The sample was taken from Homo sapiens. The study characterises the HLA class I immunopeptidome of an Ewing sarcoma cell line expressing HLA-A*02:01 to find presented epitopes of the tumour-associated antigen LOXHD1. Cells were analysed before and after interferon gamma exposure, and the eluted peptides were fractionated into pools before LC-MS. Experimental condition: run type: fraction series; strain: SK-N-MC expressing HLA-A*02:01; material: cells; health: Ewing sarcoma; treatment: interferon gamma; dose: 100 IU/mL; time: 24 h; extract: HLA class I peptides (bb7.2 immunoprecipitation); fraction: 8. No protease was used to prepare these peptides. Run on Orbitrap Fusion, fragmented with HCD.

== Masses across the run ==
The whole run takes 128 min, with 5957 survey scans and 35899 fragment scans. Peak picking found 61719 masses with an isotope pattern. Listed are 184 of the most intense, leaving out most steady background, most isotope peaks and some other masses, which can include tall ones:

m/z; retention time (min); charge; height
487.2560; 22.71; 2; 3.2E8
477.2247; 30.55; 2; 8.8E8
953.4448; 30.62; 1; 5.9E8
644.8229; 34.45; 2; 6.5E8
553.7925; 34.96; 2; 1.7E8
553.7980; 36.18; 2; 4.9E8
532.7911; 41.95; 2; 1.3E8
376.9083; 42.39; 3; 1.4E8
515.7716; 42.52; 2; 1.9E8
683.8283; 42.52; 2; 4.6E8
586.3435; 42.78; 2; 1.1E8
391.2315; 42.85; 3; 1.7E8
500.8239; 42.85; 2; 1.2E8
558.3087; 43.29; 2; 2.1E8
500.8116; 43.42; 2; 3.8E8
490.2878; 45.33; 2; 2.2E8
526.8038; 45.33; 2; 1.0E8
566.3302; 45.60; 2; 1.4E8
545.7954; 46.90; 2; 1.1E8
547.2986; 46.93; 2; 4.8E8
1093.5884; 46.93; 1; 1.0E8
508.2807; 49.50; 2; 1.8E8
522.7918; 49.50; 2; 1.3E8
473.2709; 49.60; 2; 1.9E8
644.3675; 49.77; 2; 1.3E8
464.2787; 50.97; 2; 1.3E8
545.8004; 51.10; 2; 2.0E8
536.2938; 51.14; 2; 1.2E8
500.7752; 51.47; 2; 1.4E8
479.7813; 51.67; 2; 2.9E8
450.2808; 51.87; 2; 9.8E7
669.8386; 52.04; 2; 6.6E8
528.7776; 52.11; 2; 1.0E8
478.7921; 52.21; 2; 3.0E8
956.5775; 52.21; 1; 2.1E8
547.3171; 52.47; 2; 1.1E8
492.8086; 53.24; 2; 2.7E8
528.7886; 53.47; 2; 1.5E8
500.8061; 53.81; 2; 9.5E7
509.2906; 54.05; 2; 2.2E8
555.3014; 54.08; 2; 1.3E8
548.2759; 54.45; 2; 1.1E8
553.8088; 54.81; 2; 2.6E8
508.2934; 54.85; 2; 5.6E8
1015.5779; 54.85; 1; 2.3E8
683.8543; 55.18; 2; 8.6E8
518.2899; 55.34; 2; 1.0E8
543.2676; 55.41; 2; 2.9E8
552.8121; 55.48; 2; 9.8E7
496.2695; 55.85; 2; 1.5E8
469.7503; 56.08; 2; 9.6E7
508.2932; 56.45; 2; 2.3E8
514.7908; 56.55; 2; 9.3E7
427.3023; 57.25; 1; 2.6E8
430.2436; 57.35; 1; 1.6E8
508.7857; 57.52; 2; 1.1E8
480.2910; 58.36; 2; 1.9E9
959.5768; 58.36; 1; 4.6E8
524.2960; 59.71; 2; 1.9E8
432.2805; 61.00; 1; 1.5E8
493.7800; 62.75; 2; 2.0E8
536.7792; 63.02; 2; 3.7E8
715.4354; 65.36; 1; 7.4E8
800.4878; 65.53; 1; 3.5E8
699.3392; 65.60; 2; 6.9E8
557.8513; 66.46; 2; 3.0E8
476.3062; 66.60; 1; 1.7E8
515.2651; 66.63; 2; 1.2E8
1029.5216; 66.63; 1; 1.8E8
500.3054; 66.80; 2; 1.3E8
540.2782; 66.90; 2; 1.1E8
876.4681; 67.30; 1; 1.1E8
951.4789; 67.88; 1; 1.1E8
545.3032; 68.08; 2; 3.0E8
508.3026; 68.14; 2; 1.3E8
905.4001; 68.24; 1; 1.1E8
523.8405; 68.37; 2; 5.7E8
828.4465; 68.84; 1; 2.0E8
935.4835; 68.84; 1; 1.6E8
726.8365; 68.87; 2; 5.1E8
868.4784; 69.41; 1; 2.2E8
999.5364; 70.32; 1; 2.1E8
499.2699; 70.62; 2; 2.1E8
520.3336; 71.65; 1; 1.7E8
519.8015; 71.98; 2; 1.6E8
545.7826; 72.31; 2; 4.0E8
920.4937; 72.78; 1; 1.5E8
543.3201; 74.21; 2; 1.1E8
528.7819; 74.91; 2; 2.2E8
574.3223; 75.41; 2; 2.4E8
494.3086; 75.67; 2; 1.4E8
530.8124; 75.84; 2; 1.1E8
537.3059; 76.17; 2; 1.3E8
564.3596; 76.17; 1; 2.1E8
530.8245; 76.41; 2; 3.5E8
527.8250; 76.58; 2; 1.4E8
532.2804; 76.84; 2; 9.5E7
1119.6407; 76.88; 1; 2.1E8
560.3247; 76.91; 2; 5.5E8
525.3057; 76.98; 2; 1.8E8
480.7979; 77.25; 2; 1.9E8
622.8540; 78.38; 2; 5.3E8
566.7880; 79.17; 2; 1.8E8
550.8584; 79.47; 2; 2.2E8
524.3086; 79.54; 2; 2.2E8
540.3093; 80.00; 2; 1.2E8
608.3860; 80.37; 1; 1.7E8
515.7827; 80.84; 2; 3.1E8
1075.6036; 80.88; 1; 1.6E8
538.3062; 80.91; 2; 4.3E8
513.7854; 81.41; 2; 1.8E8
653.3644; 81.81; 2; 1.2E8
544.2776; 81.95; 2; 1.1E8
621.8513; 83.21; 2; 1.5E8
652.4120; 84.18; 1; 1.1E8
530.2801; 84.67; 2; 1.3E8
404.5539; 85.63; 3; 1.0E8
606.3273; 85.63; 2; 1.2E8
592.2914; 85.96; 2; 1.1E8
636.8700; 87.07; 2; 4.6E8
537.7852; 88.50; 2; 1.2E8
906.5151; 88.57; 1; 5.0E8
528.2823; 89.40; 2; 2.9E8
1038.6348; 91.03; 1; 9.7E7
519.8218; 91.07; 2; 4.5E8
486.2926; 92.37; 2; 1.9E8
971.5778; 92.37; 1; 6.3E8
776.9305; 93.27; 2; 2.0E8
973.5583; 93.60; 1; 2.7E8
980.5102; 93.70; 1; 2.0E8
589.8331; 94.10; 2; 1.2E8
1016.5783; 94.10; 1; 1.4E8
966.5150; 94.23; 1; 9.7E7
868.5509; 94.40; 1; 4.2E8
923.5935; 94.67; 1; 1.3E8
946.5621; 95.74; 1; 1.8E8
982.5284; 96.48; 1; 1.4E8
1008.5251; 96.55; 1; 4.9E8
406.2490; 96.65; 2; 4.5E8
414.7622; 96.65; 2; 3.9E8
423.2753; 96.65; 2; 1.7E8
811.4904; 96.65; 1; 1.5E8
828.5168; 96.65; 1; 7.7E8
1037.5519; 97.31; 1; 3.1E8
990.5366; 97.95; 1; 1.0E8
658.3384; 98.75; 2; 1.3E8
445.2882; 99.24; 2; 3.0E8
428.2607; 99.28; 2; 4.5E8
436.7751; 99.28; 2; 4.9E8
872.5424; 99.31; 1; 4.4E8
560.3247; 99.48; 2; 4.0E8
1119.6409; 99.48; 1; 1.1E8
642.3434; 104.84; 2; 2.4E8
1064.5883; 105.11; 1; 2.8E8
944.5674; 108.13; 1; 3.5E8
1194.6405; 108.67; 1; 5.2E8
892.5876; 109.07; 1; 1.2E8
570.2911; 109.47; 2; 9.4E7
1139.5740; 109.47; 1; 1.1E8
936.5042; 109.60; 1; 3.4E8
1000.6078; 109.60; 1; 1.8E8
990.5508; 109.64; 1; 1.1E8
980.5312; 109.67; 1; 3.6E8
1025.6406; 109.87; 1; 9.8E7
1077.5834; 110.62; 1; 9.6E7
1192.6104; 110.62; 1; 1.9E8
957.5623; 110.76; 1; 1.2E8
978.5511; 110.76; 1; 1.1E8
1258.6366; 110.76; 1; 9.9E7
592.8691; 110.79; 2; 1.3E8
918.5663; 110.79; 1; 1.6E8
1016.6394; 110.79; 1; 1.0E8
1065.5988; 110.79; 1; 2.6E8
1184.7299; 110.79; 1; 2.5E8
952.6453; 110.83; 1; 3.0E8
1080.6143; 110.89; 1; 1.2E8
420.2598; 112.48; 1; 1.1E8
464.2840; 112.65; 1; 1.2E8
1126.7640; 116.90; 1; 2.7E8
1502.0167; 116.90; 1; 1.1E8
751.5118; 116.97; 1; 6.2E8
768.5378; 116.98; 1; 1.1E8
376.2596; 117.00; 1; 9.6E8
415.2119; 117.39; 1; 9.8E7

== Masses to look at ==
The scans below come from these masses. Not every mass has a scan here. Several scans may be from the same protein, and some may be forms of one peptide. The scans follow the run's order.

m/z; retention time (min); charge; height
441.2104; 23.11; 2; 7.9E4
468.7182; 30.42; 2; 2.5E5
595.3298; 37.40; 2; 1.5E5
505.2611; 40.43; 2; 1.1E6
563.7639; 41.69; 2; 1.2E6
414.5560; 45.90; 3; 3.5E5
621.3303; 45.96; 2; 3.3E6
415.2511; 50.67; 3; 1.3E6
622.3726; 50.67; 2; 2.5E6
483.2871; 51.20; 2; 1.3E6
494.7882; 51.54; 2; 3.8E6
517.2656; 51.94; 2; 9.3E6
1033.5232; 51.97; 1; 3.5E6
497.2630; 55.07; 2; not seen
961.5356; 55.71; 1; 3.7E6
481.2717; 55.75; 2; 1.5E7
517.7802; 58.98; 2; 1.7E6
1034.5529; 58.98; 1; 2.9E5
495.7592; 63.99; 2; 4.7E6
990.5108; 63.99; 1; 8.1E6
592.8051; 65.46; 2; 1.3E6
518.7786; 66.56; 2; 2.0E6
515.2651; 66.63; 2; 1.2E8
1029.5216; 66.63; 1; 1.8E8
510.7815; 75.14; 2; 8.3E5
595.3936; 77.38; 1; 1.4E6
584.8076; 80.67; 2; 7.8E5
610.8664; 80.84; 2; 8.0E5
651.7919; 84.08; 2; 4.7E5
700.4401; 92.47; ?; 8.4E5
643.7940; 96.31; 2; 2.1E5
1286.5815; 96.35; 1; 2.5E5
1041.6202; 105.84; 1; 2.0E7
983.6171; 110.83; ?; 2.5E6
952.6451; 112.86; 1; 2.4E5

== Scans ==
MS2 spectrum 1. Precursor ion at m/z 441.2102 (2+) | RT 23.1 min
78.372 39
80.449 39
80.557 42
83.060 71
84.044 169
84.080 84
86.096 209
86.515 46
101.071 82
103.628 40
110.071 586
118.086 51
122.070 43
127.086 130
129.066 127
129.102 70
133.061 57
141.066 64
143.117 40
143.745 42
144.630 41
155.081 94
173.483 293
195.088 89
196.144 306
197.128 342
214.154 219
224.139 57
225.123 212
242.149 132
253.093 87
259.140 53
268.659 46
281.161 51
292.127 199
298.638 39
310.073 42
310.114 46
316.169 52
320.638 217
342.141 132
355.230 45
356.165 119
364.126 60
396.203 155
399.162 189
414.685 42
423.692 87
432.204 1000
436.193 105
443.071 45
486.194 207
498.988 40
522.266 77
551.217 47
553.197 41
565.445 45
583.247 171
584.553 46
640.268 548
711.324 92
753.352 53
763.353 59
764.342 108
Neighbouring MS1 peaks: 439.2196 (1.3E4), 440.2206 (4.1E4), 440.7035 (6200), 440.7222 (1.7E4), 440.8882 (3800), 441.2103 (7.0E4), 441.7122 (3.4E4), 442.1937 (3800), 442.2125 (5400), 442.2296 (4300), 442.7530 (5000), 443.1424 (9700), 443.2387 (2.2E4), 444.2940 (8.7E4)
Fragment assignments: y3 (342.141), y4 (399.162), y5 (486.194), y6 (583.247), y6++ (292.127), y7 (640.268), y7++ (320.638), y8 (753.352), b2 (242.149), b2-H2O (224.139), b2-NH3 (225.123), b3-H2O (281.161), b6-H2O (522.266), a1 (101.071), a2 (214.154), precursor-H2O++ (432.204), internal GP-CO (127.086), internal GP (155.081), internal GH (195.088), internal HD (253.093), internal GHD (310.114), immonium Q-NH3 (84.044), immonium L/I (86.096), immonium H (110.071)
Peptide call: QLGPSGHDA
Conf.: secure
Protein: BTB/POZ domain-containing protein 17 (BTBD17, A6NE02)

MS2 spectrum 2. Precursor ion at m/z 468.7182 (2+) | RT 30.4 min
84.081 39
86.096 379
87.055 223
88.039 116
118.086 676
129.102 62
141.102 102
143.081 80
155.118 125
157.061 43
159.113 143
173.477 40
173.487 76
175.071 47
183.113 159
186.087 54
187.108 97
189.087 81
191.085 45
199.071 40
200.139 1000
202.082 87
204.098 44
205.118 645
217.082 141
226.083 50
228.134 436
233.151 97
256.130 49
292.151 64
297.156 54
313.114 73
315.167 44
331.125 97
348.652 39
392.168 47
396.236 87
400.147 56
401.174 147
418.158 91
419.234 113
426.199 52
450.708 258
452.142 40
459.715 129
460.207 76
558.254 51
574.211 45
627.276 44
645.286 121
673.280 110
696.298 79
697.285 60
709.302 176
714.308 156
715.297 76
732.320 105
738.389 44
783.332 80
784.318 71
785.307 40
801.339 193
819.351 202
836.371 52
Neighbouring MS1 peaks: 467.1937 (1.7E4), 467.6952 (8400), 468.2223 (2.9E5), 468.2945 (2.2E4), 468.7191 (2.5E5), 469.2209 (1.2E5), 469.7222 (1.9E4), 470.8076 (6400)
Fragment assignments: y1 (118.086), y2 (205.118), y3 (292.151), y7 (709.302), b2 (228.134), b3 (315.167), b5 (558.254), b6 (645.286), b7 (732.320), b8 (819.351), y2-H2O (187.108), b3-H2O (297.156), b4-H2O (426.199), b6-H2O (627.276), b7-H2O (714.308), b7-NH3 (715.297), b8-H2O (801.339), a1 (87.055), a2 (200.139), precursor-H2O++ (459.715), precursor-NH3++ (460.207), internal SS-H2O (157.061), internal SS (175.071), internal SE-CO (189.087), internal SE-H2O (199.071), internal NS (202.082), internal SE (217.082), internal SEN-H2O (313.114), internal SEN (331.125), internal SENS (418.158), immonium L/I (86.096)
Peptide call: NISENSSSV
Conf.: secure
Protein: Probable E3 ubiquitin-protein ligase HERC1 (HERC1, Q15751)

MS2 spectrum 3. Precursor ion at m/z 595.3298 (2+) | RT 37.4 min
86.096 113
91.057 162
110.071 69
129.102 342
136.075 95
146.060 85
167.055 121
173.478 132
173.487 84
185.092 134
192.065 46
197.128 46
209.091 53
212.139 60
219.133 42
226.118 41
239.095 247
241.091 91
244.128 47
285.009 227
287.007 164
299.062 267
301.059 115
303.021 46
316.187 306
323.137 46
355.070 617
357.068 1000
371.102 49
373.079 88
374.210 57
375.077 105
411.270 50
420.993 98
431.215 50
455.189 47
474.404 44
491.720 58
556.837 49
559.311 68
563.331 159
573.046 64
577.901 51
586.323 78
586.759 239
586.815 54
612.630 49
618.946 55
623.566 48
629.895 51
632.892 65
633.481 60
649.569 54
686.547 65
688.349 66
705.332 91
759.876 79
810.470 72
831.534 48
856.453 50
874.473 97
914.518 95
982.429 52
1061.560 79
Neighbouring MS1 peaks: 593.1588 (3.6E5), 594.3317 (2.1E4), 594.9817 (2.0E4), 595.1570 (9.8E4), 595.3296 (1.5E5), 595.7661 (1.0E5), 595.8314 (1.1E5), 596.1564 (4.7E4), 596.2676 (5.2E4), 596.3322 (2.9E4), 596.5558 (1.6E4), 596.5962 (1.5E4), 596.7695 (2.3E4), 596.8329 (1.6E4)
Fragment assignments: y2 (219.133), y3 (316.187), y4 (431.215), y5 (559.311), y6 (688.349), y8 (914.518), y9 (1061.560), b7 (874.473), b2-CH4SO (212.139), b7-CH4SO (810.470), b7-H2O (856.453), precursor-CH4SO++ (563.331), precursor-H2O++ (586.323), precursor-NH3++ (586.815), immonium L/I (86.096)
Peptide call: KM[Oxidation]LIEKDPSL
Conf.: probable
Protein: Periphilin-1 (PPHLN1, Q8NEY8)

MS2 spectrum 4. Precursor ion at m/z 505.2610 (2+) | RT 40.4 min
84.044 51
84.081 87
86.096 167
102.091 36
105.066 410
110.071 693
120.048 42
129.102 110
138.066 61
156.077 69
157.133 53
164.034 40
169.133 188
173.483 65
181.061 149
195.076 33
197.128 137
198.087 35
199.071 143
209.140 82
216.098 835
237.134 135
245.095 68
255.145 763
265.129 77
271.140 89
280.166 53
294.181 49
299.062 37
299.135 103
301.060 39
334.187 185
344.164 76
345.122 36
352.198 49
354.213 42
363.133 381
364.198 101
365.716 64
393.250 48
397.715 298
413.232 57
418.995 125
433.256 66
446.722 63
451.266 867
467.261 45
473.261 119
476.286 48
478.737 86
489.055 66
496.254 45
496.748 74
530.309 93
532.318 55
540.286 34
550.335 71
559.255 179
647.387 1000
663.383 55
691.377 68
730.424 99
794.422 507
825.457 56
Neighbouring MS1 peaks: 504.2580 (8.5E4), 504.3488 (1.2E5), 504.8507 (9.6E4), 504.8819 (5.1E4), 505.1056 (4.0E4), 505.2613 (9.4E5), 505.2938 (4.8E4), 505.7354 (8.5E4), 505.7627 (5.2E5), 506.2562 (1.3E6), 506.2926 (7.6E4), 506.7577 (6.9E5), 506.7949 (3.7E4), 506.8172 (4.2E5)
Fragment assignments: y2 (255.145), y3 (354.213), y4 (451.266), y5 (550.335), y6 (647.387), y7 (794.422), y7++ (397.715), b2 (216.098), b3 (363.133), b5 (559.255), b8++ (446.722), y2-H2O (237.134), y4-H2O (433.256), y7-CH4SO (730.424), y7-CH4SO++ (365.716), b2-H2O (198.087), b2-NH3 (199.071), b3-CH4SO (299.135), b3-H2O (345.122), b7-CH4SO (691.377), precursor-CH4SO++ (473.261), precursor-H2O++ (496.254), precursor-NH3++ (496.748), internal PV-CO (169.133), internal PV (197.128), internal M[Oxidation]P (245.095), internal PVP (294.181), internal PVH (334.187), internal M[Oxidation]PV (344.164), internal PVPV (393.250), internal PVPVH (530.309), immonium Q-NH3 (84.044), immonium H (110.071)
Peptide call: SQM[Oxidation]PVPVHV
Conf.: secure
Protein: Trafficking protein particle complex subunit 10 (TRAPPC10, P48553)

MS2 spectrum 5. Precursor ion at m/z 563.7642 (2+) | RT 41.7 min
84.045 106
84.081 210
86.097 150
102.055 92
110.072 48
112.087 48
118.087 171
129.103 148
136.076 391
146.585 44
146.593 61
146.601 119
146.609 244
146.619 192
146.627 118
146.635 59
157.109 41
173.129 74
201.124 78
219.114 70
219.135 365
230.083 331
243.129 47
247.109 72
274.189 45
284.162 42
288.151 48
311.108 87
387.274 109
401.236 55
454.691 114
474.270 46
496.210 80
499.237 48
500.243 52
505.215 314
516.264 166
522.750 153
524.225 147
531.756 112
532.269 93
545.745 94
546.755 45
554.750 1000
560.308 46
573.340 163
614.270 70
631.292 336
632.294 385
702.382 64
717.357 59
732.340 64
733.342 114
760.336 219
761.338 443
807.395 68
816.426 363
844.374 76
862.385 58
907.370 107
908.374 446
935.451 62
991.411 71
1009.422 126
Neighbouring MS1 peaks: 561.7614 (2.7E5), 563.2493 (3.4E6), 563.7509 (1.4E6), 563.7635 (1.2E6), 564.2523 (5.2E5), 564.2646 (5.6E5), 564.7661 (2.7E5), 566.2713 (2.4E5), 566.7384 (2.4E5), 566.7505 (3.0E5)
Fragment assignments: y1 (118.087), y2 (274.189), y3 (387.274), y5 (573.340), y6 (702.382), y7 (816.426), b2 (311.108), b2-CH4SO (247.109), immonium E-H2O (84.045), immonium L/I (86.097), immonium E (102.055), immonium R-NH3 (112.087), immonium Y (136.076)
Peptide call: YM[Oxidation]NEGELRV
Conf.: secure
Protein: Protein deacetylase HDAC6 (HDAC6, Q9UBN7)
Probably mixed in: RMLDDEM[Oxidation]TV, charge 2, m/z 563.25; its peaks: y2 (219.135), b2 (288.151), b3 (401.236), b4 (516.264), b5 (631.292), b6 (760.336), b7 (907.370)

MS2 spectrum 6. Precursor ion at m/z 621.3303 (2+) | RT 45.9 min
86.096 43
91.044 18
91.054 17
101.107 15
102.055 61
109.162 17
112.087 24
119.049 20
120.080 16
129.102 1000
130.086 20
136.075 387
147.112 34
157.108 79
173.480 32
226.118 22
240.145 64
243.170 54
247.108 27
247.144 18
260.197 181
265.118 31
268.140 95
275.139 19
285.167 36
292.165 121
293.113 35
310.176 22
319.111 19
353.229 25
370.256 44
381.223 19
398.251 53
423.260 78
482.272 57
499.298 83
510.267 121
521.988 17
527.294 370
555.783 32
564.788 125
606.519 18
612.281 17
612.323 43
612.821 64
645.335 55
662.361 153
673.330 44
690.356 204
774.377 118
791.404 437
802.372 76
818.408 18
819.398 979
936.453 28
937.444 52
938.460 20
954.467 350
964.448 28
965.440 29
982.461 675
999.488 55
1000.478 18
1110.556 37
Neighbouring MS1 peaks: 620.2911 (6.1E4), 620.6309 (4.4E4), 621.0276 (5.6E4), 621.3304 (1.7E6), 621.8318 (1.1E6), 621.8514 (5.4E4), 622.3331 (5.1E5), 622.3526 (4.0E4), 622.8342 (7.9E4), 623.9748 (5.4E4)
Fragment assignments: y2 (260.197), y3 (423.260), b2 (285.167), b3 (398.251), b4 (527.294), b5 (690.356), b6 (819.398), b7 (982.461), b8 (1110.556), b8++ (555.783), y2-NH3 (243.170), b2-NH3 (268.140), b3-NH3 (381.223), b4-NH3 (510.267), b5-NH3 (673.330), b6-NH3 (802.372), b7-H2O (964.448), b7-NH3 (965.440), a3 (370.256), a4 (499.298), a5 (662.361), a6 (791.404), a7 (954.467), precursor-H2O++ (612.323), precursor-NH3++ (612.821), internal EY-CO (265.118), internal YK (292.165), internal EY (293.113), immonium L/I (86.096), immonium K (101.107), immonium E (102.055), immonium R-NH3 (112.087), immonium Y (136.075)
Peptide call: RQIEYEYKL
Conf.: secure
Protein: Lamin-B1 (LMNB1, P20700)

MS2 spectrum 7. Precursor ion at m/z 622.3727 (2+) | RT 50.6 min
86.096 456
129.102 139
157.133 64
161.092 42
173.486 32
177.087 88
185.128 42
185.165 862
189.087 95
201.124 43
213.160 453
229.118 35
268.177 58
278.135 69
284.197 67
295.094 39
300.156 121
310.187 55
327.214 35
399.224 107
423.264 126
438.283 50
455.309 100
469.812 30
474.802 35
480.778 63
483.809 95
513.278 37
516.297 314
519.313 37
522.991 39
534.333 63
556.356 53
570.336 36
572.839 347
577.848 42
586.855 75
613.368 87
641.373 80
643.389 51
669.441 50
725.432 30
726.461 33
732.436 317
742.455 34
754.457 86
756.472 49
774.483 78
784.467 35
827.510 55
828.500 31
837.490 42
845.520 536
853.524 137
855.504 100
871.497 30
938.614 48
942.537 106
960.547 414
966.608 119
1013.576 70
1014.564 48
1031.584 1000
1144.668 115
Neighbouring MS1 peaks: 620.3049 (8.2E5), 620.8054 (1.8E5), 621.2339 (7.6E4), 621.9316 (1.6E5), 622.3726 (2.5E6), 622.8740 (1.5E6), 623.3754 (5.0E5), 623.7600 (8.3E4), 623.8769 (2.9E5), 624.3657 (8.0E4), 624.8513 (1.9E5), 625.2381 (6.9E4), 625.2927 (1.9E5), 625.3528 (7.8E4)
Fragment assignments: y2 (177.087), y3 (278.135), y5 (519.313), y7 (732.436), y8 (845.520), y8++ (423.264), y9 (960.547), y9++ (480.778), y10 (1031.584), y10++ (516.297), y11 (1144.668), y11++ (572.839), b2 (213.160), b3 (284.197), b4 (399.224), b7 (725.432), b8 (853.524), b9 (966.608), b9++ (483.809), b10++ (534.333), b11++ (577.848), y8-H2O (827.510), y8-NH3 (828.500), y9-H2O (942.537), y10-H2O (1013.576), y10-NH3 (1014.564), b9-H2O++ (474.802), a2 (185.165), a9 (938.614), precursor-H2O++ (613.368), internal LA-CO (157.133), internal TS-CO (161.092), internal LA (185.128), internal TS (189.087), internal DL-CO (201.124), internal DL (229.118), internal LAD (300.156), internal LGR (327.214), internal LGRK (455.309), immonium L/I (86.096)
Peptide call: VLADLGRKITSA
Conf.: secure
Protein: Signal recognition particle subunit SRP54 (SRP54, P61011)

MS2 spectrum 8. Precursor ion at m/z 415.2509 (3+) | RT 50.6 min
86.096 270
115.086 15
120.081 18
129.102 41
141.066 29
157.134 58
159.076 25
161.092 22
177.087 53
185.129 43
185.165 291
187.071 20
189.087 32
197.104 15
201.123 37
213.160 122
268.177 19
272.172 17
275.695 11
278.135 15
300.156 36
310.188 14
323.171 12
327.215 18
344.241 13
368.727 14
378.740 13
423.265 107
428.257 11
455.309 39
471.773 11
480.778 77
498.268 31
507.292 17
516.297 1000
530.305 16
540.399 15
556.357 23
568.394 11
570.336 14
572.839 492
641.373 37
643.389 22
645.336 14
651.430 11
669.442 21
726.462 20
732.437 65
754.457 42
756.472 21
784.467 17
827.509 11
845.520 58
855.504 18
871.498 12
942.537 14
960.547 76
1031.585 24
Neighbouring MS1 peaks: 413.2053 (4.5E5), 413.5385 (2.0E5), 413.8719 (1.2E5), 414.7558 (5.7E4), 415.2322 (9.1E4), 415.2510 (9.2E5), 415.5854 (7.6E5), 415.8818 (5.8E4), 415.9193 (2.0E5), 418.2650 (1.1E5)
Same neutral mass as scan 7, at another charge and at about the same time. Recurring here: scan 7's y7, y8, y8++, y9, y9++, y10, y10++ and y11++.
Fragment assignments: y2 (177.087), y3 (278.135), y7 (732.437), y8 (845.520), y8++ (423.265), y9 (960.547), y9++ (480.778), y10 (1031.585), y10++ (516.297), y11++ (572.839), b2 (213.160), y2-H2O (159.076), y8-H2O (827.509), y9-H2O (942.537), y9-H2O++ (471.773), y10-H2O++ (507.292), a2 (185.165), internal LA-CO (157.134), internal TS-CO (161.092), internal LA (185.129), internal AD (187.071), internal TS (189.087), internal LAD (300.156), internal LGR (327.215), internal LGRK (455.309), immonium L/I (86.096)
Peptide call: VLADLGRKITSA
Conf.: secure
Protein: Signal recognition particle subunit SRP54 (SRP54, P61011)

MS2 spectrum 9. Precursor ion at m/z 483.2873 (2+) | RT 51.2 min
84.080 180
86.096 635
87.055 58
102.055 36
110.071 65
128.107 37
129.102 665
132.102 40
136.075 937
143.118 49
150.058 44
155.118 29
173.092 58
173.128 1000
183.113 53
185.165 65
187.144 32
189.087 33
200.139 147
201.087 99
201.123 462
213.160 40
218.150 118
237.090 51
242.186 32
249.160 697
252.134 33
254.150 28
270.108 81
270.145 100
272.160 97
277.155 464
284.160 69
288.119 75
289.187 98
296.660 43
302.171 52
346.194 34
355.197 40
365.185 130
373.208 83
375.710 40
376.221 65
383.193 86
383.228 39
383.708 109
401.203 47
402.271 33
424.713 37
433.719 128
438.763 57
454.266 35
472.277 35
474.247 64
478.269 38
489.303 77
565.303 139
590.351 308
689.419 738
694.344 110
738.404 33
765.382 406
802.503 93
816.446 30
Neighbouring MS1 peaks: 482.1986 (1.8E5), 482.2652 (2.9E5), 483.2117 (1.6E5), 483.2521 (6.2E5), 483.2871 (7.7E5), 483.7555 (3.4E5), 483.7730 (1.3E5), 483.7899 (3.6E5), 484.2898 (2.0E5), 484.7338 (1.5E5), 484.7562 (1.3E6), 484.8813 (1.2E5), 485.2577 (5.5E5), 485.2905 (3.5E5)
Fragment assignments: y2 (218.150), y3 (289.187), y4 (402.271), y5 (489.303), y6 (590.351), y7 (689.419), y8 (802.503), b2 (277.155), b3 (376.221), b8++ (438.763), y2-H2O (200.139), y2-NH3 (201.123), y3-NH3 (272.160), y5-NH3 (472.277), a2 (249.160), internal LV-CO (185.165), internal TS (189.087), internal LV (213.160), internal TSI-H2O (284.160), internal TSI (302.171), internal TSIA (373.208), immonium K-NH3 (84.080), immonium L/I (86.096), immonium Y (136.075)
Peptide call: YLVTSIAKA
Conf.: secure
Protein: Phosphatidylinositol-3,5-bisphosphate 3-phosphatase MTMR4 (MTMR4, Q9NYA4)
Probably mixed in: SLAESIKSM, charge 2, m/z 483.25; its peaks: y1 (150.058), y2 (237.090), y3 (365.185), b4 (401.203), y4 (478.269), y5 (565.303), y6 (694.344), y7 (765.382), b8 (816.446)

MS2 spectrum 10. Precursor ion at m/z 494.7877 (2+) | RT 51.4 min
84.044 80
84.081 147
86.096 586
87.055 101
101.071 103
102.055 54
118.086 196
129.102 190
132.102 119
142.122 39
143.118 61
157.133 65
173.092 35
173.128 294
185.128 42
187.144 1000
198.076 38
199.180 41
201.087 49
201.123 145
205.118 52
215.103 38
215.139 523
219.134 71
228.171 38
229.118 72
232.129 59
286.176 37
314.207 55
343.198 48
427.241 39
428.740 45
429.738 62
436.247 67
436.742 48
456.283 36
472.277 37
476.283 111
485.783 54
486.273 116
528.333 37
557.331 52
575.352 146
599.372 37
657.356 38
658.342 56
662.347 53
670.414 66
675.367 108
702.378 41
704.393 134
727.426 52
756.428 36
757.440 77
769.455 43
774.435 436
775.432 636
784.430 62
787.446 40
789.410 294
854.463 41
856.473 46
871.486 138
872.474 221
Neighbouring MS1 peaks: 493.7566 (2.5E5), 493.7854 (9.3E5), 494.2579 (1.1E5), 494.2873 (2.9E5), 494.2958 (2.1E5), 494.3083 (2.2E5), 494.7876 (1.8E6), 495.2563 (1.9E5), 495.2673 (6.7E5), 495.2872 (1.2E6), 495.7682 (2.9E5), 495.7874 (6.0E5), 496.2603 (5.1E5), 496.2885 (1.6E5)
Fragment assignments: y1 (118.086), y2 (232.129), y6 (675.367), y7 (774.435), b2 (215.139), b3 (314.207), b5 (557.331), b6 (670.414), b7 (757.440), b8 (871.486), b8++ (436.247), y2-NH3 (215.103), y6-H2O (657.356), y6-NH3 (658.342), y7-H2O (756.428), b8-NH3 (854.463), b8-H2O++ (427.241), a2 (187.144), precursor-H2O++ (485.783), precursor-NH3++ (486.273), internal IS-CO (173.128), internal IS (201.123), internal VK (228.171), internal DI (229.118), internal VKD (343.198), internal LVKD (456.283), immonium K-NH3 (84.081), immonium L/I (86.096), immonium N (87.055)
Peptide call: TLVKDISNV
Conf.: secure
Protein: Probable E3 ubiquitin-protein ligase HERC1 (HERC1, Q15751)
Probably mixed in: TLAEVSTRL, charge 2, m/z 495.28; its peaks: y1 (132.102), b3 (286.176), y4 (476.283), y5 (575.352), y6 (704.393), y7 (775.432)

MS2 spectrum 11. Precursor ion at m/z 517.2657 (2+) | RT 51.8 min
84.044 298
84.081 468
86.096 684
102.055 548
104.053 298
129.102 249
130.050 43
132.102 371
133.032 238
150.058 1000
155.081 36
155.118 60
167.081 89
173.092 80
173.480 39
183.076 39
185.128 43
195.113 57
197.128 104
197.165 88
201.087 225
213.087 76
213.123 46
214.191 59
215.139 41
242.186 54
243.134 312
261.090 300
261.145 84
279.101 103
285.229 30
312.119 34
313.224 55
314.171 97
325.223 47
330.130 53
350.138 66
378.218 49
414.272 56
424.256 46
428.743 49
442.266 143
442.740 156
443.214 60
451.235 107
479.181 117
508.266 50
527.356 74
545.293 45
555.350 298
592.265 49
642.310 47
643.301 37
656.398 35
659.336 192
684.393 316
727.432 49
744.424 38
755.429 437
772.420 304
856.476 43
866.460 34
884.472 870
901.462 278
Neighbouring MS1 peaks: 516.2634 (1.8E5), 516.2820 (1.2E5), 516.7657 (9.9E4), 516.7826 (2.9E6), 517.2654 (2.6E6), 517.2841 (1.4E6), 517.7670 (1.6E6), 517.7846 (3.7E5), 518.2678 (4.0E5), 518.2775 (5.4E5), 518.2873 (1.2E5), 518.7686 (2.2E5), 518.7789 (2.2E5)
Fragment assignments: y1 (150.058), y2 (279.101), y3 (350.138), y4 (479.181), y5 (592.265), b2 (242.186), b3 (313.224), b4 (442.266), b5 (555.350), b6 (684.393), b7 (755.429), b7++ (378.218), b8 (884.472), b8++ (442.740), y2-H2O (261.090), b4-H2O (424.256), b4-NH3++ (213.123), b8-H2O (866.460), a2 (214.191), a3 (285.229), a4 (414.272), a5 (527.356), a6 (656.398), a7 (727.432), a8 (856.476), precursor-H2O++ (508.266), internal AE-CO (173.092), internal AE-H2O (183.076), internal IA (185.128), internal AE (201.087), internal EI-CO (215.139), internal EI (243.134), internal EAE-H2O (312.119), internal IAE (314.171), internal EAE (330.130), internal AEIE (443.214), immonium E-H2O (84.044), immonium K-NH3 (84.081), immonium L/I (86.096), immonium E (102.055), immonium M (104.053)
Peptide call: KIAEIEAEM
Conf.: secure
Protein: Developmentally-regulated GTP-binding protein 1 (DRG1, Q9Y295)
Probably mixed in: KLSSENIEL, charge 2, m/z 516.78; its peaks: y1 (132.102), y2 (261.145), b5 (545.293), b6 (659.336), b7 (772.420), b8 (901.462)

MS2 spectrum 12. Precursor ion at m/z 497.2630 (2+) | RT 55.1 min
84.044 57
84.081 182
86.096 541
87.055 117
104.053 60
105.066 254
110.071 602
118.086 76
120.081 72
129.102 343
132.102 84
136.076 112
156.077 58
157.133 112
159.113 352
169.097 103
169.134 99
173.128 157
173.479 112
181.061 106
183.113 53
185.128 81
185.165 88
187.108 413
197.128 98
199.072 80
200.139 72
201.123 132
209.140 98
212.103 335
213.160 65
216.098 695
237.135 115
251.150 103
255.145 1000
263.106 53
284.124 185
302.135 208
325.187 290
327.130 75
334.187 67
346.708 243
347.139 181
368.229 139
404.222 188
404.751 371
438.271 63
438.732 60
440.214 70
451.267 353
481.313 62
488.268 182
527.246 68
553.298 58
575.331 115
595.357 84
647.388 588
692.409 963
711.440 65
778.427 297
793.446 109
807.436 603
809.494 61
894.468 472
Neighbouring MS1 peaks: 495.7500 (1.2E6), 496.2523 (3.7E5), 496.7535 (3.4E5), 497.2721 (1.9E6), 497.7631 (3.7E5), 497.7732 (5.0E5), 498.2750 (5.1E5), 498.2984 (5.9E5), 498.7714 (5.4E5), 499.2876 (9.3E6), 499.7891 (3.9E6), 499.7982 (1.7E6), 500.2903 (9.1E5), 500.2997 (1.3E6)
Against scan 4, this peptide measures about 16.00 Da lighter. The peaks in common include scan 4's b2, y2, y4 and y6. Moved by the same mass: scan 4's b3 to 347.139, y7 to 778.427.
Fragment assignments: y1 (118.086), y2 (255.145), y4 (451.267), y6 (647.388), y7 (778.427), b2 (216.098), b3 (347.139), y2-H2O (237.135), b2-NH3 (199.072), internal PVH (334.187), immonium Q-NH3 (84.044), immonium M (104.053), immonium H (110.071)
Peptide call: SQMPVPVHV
Conf.: secure
Protein: Trafficking protein particle complex subunit 10 (TRAPPC10, P48553)

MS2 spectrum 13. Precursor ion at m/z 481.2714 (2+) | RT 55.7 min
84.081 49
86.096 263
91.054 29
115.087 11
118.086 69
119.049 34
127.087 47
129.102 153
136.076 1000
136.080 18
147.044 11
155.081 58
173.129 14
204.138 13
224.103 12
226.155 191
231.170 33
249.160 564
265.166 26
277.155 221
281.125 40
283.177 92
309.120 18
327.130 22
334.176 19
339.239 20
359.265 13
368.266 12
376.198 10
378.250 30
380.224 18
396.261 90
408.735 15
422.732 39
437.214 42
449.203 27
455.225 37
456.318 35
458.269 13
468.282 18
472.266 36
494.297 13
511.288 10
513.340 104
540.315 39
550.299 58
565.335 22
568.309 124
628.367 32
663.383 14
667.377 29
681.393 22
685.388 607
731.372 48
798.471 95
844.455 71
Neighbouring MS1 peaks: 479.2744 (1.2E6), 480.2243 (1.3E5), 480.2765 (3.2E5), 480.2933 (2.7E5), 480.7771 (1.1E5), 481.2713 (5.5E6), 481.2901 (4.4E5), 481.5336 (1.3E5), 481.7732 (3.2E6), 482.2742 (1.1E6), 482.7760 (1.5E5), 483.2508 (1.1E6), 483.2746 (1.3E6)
Fragment assignments: y1 (118.086), y2 (231.170), y3 (359.265), y4 (456.318), y5 (513.340), y6 (628.367), y7 (685.388), y8 (798.471), b2 (277.155), b3 (334.176), b4 (449.203), b7 (731.372), b8 (844.455), b8++ (422.732), y7-H2O (667.377), a2 (249.160), precursor-H2O++ (472.266), internal GP-CO (127.087), internal GP (155.081), internal PK (226.155), internal GPK (283.177), internal GDGP (327.130), internal PKL (339.239), internal GPKL (396.261), immonium K-NH3 (84.081), immonium L/I (86.096), immonium Y (136.076)
Peptide call: YLGDGPKLV
Conf.: secure
Protein: 26S proteasome regulatory subunit 4 (PSMC1, P62191)

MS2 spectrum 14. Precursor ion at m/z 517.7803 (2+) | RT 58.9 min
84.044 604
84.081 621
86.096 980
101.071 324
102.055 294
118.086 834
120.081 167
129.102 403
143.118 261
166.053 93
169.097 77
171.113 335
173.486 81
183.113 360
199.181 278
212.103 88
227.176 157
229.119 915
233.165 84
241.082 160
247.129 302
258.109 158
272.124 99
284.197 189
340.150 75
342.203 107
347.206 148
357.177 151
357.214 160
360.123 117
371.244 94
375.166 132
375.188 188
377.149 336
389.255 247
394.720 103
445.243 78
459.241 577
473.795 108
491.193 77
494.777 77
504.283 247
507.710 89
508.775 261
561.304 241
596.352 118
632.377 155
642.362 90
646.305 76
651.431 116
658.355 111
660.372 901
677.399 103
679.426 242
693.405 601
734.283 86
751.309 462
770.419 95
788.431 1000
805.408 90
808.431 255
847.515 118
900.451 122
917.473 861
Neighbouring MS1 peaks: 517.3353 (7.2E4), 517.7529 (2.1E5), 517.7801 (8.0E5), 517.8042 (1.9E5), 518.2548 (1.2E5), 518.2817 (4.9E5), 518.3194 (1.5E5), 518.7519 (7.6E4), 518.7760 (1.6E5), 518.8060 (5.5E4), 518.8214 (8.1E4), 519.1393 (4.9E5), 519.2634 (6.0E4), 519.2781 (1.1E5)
Fragment assignments: y1 (118.086), y2 (247.129), y3 (375.188), y6 (646.305), b3 (389.255), b4 (504.283), b5 (561.304), b6 (660.372), b7 (788.431), b7++ (394.720), b8 (917.473), b8++ (459.241), y2-H2O (229.119), y3-H2O (357.177), b3-H2O (371.244), b6-H2O (642.362), b7-H2O (770.419), b8-NH3 (900.451), a6 (632.377), precursor-H2O++ (508.775), internal QE (258.109), internal DGV (272.124), immonium E-H2O (84.044), immonium K-NH3 (84.081), immonium L/I (86.096), immonium Q (101.071), immonium E (102.055), immonium F (120.081)
Peptide call: KFLDGVQEV
Conf.: secure
Protein: DNA excision repair protein ERCC-6-like 2 (ERCC6L2, Q5T890)

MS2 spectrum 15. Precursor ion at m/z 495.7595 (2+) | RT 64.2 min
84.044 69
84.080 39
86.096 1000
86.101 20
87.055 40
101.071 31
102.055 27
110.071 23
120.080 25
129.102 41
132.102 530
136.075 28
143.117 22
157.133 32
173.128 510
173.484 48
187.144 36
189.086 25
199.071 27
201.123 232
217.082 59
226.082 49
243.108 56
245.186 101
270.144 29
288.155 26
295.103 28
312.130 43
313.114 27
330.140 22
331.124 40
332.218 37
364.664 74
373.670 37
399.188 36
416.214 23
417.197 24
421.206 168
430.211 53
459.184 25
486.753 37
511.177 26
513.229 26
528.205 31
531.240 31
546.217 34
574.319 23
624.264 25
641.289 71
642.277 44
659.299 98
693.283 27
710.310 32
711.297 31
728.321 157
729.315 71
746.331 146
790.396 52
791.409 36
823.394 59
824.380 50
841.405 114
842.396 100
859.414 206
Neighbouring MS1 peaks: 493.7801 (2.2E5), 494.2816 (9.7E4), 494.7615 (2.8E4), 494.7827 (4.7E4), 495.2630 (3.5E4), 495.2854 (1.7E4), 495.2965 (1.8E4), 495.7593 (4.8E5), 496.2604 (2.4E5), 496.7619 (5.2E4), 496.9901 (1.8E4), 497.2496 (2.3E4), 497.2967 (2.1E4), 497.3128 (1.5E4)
Fragment assignments: y1 (132.102), y2 (245.186), y3 (332.218), y5 (574.319), y7 (790.396), b2 (201.123), b3 (288.155), b4 (417.197), b5 (531.240), b6 (659.299), b7 (746.331), b8 (859.414), b3-H2O (270.144), b4-H2O (399.188), b5-H2O (513.229), b6-H2O (641.289), b6-NH3 (642.277), b7-H2O (728.321), b8-H2O (841.405), b8-NH3 (842.396), a2 (173.128), precursor-H2O++ (486.753), internal SE-CO (189.086), internal SE-H2O (199.071), internal SE (217.082), internal NQ (243.108), internal NQS-H2O (312.130), internal SEN-H2O (313.114), internal NQS (330.140), internal SEN (331.124), internal SENQ (459.184), immonium E-H2O (84.044), immonium L/I (86.096), immonium N (87.055), immonium Q (101.071), immonium E (102.055)
Peptide call: SLSENQSLL
Conf.: secure
Protein: Sarcoplasmic/endoplasmic reticulum calcium ATPase 2 (ATP2A2, P16615) (or a close relative)

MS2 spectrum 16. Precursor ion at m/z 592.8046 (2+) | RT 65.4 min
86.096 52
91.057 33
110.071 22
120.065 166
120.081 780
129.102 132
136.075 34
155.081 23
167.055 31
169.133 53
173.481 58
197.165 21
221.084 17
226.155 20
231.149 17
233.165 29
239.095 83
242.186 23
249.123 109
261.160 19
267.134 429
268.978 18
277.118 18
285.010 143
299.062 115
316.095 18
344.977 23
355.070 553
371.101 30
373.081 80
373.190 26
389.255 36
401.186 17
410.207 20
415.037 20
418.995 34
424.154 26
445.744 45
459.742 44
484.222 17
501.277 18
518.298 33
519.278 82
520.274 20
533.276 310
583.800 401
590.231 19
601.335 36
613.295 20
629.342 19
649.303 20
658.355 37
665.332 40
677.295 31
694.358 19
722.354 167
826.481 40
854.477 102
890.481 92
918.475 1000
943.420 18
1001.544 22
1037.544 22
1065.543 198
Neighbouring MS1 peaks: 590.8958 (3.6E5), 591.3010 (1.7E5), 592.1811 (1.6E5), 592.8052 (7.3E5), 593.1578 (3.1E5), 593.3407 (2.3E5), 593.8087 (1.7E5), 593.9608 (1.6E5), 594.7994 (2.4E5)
Fragment assignments: y1 (120.065), y2 (267.134), y5 (520.274), y8 (943.420), b2 (242.186), b3 (389.255), b4 (518.298), b5 (665.332), b6 (722.354), b7++ (410.207), b8 (918.475), b8++ (459.742), b9 (1065.543), b9++ (533.276), y2-H2O (249.123), y6-H2O (649.303), b5-CH4SO (601.335), b6-CH4SO (658.355), b8-CH4SO (854.477), b9-CH4SO (1001.544), a6 (694.358), a8 (890.481), a9 (1037.544), precursor-H2O++ (583.800), internal GP (155.081), internal IF-CO (233.165), internal IF (261.160), internal FE (277.118), internal M[Oxidation]GPV (401.186), internal FEM[Oxidation] (424.154), immonium L/I (86.096), immonium F (120.081)
Peptide call: KIFEM[Oxidation]GPVFT
Conf.: secure
Protein: Cytochrome c oxidase subunit 2 (MT-CO2, P00403)

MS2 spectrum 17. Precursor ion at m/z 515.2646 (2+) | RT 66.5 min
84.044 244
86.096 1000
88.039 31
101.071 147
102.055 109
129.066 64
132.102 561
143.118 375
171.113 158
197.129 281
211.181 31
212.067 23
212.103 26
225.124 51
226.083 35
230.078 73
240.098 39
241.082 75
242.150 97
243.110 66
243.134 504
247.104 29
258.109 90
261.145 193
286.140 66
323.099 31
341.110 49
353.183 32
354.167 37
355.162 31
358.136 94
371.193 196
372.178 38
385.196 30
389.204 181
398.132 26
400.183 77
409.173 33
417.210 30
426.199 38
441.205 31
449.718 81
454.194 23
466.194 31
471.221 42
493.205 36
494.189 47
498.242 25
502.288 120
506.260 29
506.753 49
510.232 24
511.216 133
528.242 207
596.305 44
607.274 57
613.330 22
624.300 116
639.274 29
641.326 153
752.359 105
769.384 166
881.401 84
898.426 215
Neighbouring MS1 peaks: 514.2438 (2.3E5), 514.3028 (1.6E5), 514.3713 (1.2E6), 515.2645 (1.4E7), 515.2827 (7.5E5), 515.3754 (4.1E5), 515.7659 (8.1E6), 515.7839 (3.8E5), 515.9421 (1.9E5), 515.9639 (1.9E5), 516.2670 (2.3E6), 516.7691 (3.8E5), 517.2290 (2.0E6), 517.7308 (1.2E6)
Fragment assignments: y1 (132.102), y2 (261.145), y3 (389.204), y4 (502.288), b2 (171.113), b3 (286.140), b4 (400.183), b5 (528.242), b6 (641.326), b7 (769.384), b8 (898.426), y2-H2O (243.134), y3-H2O (371.193), y3-NH3 (372.178), b5-H2O (510.232), b5-NH3 (511.216), b6-NH3 (624.300), b7-NH3 (752.359), b8-NH3 (881.401), a2 (143.118), a6 (613.330), precursor-H2O++ (506.260), precursor-NH3++ (506.753), internal DN (230.078), internal QE-H2O (240.098), internal QI (242.150), internal NQ (243.110), internal QE (258.109), internal DNQ (358.136), internal LDNQ (471.221), immonium E-H2O (84.044), immonium L/I (86.096), immonium D (88.039), immonium Q (101.071), immonium E (102.055)
Peptide call: GLDNQIQEI
Conf.: secure
Protein: 26S proteasome regulatory subunit 4 (PSMC1, P62191)

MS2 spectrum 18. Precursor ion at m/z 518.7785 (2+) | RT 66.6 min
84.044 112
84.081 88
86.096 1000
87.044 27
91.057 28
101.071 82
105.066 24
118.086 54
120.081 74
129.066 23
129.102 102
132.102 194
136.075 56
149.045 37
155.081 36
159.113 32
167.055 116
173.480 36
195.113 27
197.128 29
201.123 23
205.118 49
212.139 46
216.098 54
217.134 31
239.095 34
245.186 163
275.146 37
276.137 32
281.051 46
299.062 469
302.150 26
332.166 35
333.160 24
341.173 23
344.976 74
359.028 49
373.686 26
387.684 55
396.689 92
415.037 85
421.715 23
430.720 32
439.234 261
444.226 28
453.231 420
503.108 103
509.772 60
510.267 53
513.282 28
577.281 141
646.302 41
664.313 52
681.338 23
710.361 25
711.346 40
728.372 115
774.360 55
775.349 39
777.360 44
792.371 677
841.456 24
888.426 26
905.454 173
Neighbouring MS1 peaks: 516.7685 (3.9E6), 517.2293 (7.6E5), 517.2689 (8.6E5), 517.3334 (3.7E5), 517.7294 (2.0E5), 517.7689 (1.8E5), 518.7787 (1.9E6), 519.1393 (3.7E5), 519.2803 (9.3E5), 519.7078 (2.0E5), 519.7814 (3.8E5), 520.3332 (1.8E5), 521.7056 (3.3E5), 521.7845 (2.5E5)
Fragment assignments: y1 (132.102), y2 (245.186), b2 (276.137), b3 (333.160), b5 (577.281), b6 (664.313), b7 (792.371), b7++ (396.689), b8 (905.454), b8++ (453.231), b2-CH4SO (212.139), b5-CH4SO (513.282), b6-H2O (646.302), b7-CH4SO (728.372), b7-H2O (774.360), b7-NH3 (775.349), b7-H2O++ (387.684), b8-CH4SO (841.456), b8-NH3 (888.426), b8-H2O++ (444.226), precursor-H2O++ (509.772), precursor-NH3++ (510.267), internal GP (155.081), internal SQ (216.098), internal GPF (302.150), immonium Q-NH3 (84.044), immonium K-NH3 (84.081), immonium L/I (86.096), immonium Q (101.071), immonium F (120.081)
Peptide call: KM[Oxidation]GPFSQIL
Conf.: secure
Protein: Signal recognition particle subunit SRP54 (SRP54, P61011)

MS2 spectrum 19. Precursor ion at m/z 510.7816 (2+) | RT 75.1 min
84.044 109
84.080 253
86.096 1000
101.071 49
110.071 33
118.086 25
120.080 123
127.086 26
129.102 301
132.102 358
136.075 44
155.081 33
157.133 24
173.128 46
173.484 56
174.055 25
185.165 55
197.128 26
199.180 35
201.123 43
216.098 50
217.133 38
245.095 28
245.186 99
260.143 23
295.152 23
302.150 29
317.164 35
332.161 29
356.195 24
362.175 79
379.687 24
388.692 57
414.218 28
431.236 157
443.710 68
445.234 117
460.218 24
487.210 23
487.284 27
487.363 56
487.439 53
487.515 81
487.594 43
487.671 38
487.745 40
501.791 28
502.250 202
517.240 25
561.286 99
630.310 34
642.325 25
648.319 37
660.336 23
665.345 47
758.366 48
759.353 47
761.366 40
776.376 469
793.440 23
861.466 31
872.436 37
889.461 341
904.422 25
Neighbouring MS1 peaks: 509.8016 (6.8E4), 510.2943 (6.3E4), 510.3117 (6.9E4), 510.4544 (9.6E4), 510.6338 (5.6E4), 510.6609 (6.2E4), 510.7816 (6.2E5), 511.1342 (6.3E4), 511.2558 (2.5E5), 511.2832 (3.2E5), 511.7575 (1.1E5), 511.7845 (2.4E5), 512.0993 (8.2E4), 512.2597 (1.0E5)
Against scan 18, this peptide measures about 15.99 Da lighter. Shared peaks include scan 18's y1 and y2. Shifted by that mass: that scan's b2 to 260.143, b3 to 317.164, b5 to 561.286, b6 to 648.319, b7 to 776.376.
Fragment assignments: y1 (132.102), y2 (245.186), b2 (260.143), b3 (317.164), b4 (414.218), b5 (561.286), b6 (648.319), b7 (776.376), b7++ (388.692), b8 (889.461), b8++ (445.234), b6-H2O (630.310), b7-H2O (758.366), b7-NH3 (759.353), b7-H2O++ (379.687), b8-NH3 (872.436), a8 (861.466), internal GP-CO (127.086), internal GP (155.081), internal SQ (216.098), internal GPF (302.150), internal PFS (332.161), internal PFSQ (460.218), immonium Q-NH3 (84.044), immonium K-NH3 (84.080), immonium L/I (86.096), immonium Q (101.071), immonium F (120.080)
Peptide call: KMGPFSQIL
Conf.: secure
Protein: Signal recognition particle subunit SRP54 (SRP54, P61011)

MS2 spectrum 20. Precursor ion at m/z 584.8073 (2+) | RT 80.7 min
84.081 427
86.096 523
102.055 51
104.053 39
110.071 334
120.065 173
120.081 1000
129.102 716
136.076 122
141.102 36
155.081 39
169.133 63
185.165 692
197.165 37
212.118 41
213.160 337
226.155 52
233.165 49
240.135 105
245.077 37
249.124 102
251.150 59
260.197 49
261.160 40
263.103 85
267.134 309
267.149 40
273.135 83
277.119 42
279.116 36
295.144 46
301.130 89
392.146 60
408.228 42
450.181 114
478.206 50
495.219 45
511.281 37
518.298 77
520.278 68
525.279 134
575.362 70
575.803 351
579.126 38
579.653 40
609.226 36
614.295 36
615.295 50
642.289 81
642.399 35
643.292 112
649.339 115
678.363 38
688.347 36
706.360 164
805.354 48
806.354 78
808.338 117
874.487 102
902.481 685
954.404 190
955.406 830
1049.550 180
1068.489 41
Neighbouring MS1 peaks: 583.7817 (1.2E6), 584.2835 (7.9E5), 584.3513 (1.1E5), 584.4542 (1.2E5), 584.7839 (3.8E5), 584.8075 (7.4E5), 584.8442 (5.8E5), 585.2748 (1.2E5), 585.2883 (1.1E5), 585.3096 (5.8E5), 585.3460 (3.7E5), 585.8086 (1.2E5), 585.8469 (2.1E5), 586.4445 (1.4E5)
Compared with scan 16, this peptide measures about 15.99 Da lighter. Recurring here: that scan's b4, y1, y2 and y5. Moved by the same mass, divided by the ion's charge: that scan's b5 to 649.339, b6 to 706.360, b8 to 902.481, b9 to 1049.550, b9++ to 525.279.
Fragment assignments: y1 (120.065), y2 (267.134), y5 (520.278), b4 (518.298), b5 (649.339), b6 (706.360), b8 (902.481), b9 (1049.550), b9++ (525.279), y1-H2O (102.055), y2-H2O (249.124), b6-H2O (688.347), a6 (678.363), a8 (874.487), precursor-H2O++ (575.803), internal GP (155.081), internal IF-CO (233.165), internal IF (261.160), internal FE (277.119), immonium K-NH3 (84.081), immonium L/I (86.096), immonium M (104.053), immonium F (120.081)
Peptide call: KIFEMGPVFT
Conf.: secure
Protein: Cytochrome c oxidase subunit 2 (MT-CO2, P00403)

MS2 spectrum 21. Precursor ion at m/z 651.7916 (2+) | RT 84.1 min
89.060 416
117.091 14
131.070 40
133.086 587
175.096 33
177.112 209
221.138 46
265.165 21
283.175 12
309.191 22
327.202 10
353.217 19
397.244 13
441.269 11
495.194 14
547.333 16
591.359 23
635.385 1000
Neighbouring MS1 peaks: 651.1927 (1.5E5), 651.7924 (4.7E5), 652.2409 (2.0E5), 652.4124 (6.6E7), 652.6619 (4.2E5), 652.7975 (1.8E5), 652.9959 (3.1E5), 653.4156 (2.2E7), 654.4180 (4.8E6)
Fragment assignments: y4 (495.194)
Peptide call: AIFESPYPM[Oxidation]TM
Conf.: outside chance
Protein: Sarcoplasmic/endoplasmic reticulum calcium ATPase 2 (ATP2A2, P16615), if the peptide is right

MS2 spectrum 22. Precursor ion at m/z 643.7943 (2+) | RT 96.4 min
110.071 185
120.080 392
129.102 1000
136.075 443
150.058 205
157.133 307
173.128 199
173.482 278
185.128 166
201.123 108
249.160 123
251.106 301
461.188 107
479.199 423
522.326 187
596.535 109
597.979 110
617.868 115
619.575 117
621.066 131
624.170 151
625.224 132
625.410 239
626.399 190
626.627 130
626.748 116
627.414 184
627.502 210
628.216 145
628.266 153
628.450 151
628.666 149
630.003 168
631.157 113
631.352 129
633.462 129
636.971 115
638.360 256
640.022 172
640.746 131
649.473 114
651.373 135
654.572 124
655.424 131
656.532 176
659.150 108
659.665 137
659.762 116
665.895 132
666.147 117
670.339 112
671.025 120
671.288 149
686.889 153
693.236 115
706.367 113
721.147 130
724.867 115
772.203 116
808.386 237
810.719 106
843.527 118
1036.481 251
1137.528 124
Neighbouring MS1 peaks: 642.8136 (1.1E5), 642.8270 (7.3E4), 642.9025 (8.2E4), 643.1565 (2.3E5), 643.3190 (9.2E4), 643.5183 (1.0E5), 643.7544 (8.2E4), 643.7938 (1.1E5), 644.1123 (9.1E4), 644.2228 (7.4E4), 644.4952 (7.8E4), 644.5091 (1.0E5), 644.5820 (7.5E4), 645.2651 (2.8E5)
Fragment assignments: y1 (150.058), y2 (251.106), y4 (479.199), b2 (185.128), b7 (808.386), b9 (1036.481), b10 (1137.528), y4-H2O (461.188), a2 (157.133), immonium F (120.080), immonium Y (136.075)
Peptide call: AIFESPYPMTM
Conf.: probable
Protein: Sarcoplasmic/endoplasmic reticulum calcium ATPase 2 (ATP2A2, P16615)

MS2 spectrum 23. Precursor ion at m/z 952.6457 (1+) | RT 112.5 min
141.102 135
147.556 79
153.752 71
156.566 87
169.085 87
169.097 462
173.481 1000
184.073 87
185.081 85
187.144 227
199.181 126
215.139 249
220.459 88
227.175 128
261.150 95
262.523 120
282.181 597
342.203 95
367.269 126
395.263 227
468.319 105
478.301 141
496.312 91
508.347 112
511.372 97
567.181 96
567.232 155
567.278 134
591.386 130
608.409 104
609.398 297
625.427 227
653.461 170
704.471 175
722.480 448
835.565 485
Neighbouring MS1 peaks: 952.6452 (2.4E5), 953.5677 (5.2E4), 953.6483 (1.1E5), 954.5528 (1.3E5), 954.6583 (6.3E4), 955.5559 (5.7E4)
Fragment assignments: y6 (625.427), b2 (215.139), b5 (496.312), b6 (609.398), b7 (722.480), b8 (835.565), b5-H2O (478.301), b6-H2O (591.386), b7-H2O (704.471), a2 (187.144), a5 (468.319), internal LPA (282.181), internal ILPA (395.263), internal PAIIL (508.347)
Peptide call: TILPAIILV
Conf.: secure
Protein: Cytochrome c oxidase subunit 2 (MT-CO2, P00403)

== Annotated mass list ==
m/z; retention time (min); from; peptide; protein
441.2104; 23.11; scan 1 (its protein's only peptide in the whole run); QLGPSGHDA; BTBD17 (rests on one peptide)
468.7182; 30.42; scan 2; NISENSSSV; HERC1
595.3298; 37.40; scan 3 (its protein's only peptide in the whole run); KM[Oxidation]LIEKDPSL; PPHLN1 (rests on one peptide)
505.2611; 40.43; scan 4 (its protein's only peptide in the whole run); SQM[Oxidation]PVPVHV; TRAPPC10 (rests on one peptide)
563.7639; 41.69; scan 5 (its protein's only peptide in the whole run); YM[Oxidation]NEGELRV; HDAC6 (rests on one peptide)
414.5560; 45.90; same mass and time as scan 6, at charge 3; RQIEYEYKL; LMNB1
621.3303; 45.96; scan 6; RQIEYEYKL; LMNB1
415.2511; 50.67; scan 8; VLADLGRKITSA; SRP54
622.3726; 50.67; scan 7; VLADLGRKITSA; SRP54
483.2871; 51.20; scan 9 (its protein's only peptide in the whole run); YLVTSIAKA; MTMR4 (rests on one peptide)
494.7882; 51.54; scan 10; TLVKDISNV; HERC1
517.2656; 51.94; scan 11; KIAEIEAEM; DRG1
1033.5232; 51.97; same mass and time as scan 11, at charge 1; KIAEIEAEM; DRG1
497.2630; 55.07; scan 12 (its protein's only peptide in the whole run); SQMPVPVHV; TRAPPC10 (rests on one peptide)
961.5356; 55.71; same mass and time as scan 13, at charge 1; YLGDGPKLV; PSMC1
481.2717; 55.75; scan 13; YLGDGPKLV; PSMC1
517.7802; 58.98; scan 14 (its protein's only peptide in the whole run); KFLDGVQEV; ERCC6L2 (rests on one peptide)
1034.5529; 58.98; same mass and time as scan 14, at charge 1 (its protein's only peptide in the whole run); KFLDGVQEV; ERCC6L2 (rests on one peptide)
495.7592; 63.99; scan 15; SLSENQSLL; ATP2A2 (or a close relative)
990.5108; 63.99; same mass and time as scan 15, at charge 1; SLSENQSLL; ATP2A2 (or a close relative)
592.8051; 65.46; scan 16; KIFEM[Oxidation]GPVFT; MT-CO2
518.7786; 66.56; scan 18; KM[Oxidation]GPFSQIL; SRP54
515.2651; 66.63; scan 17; GLDNQIQEI; PSMC1
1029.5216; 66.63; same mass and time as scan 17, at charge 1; GLDNQIQEI; PSMC1
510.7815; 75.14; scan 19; KMGPFSQIL; SRP54
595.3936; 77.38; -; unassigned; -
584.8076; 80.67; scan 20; KIFEMGPVFT; MT-CO2
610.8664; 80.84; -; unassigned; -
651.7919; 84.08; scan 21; AIFESPYPM[Oxidation]TM (only a guess); ATP2A2, if the peptide is right
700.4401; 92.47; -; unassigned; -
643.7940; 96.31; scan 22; AIFESPYPMTM; ATP2A2
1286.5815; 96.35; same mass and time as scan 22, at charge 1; AIFESPYPMTM; ATP2A2
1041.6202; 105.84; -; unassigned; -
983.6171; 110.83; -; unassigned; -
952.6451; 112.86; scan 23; TILPAIILV; MT-CO2

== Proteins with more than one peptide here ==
- Scans 2 and 10: 2 peptides of Probable E3 ubiquitin-protein ligase HERC1 (HERC1, Q15751). These scans cover residues 555-563 and 1004-1012 of its 4861 residues.
- Scans 7, 8, 18 and 19: 2 peptides of Signal recognition particle subunit SRP54 (SRP54, P61011). These scans cover residues 2-13 and 341-349 of its 504 residues.
- Scans 13 and 17: 2 peptides of 26S proteasome regulatory subunit 4 (PSMC1, P62191). These scans cover residues 189-197 and 259-267 of its 440 residues.
- Scans 15 and 22: 2 peptides of Sarcoplasmic/endoplasmic reticulum calcium ATPase 2 (ATP2A2, P16615). These scans cover residues 888-898 and 914-922 of its 1042 residues. 1 of the peptides could also come from a close relative. Scan 21 may belong here too.
- Scans 16, 20 and 23: 2 peptides of Cytochrome c oxidase subunit 2 (MT-CO2, P00403). These scans cover residues 66-74 and 217-226 of its 227 residues.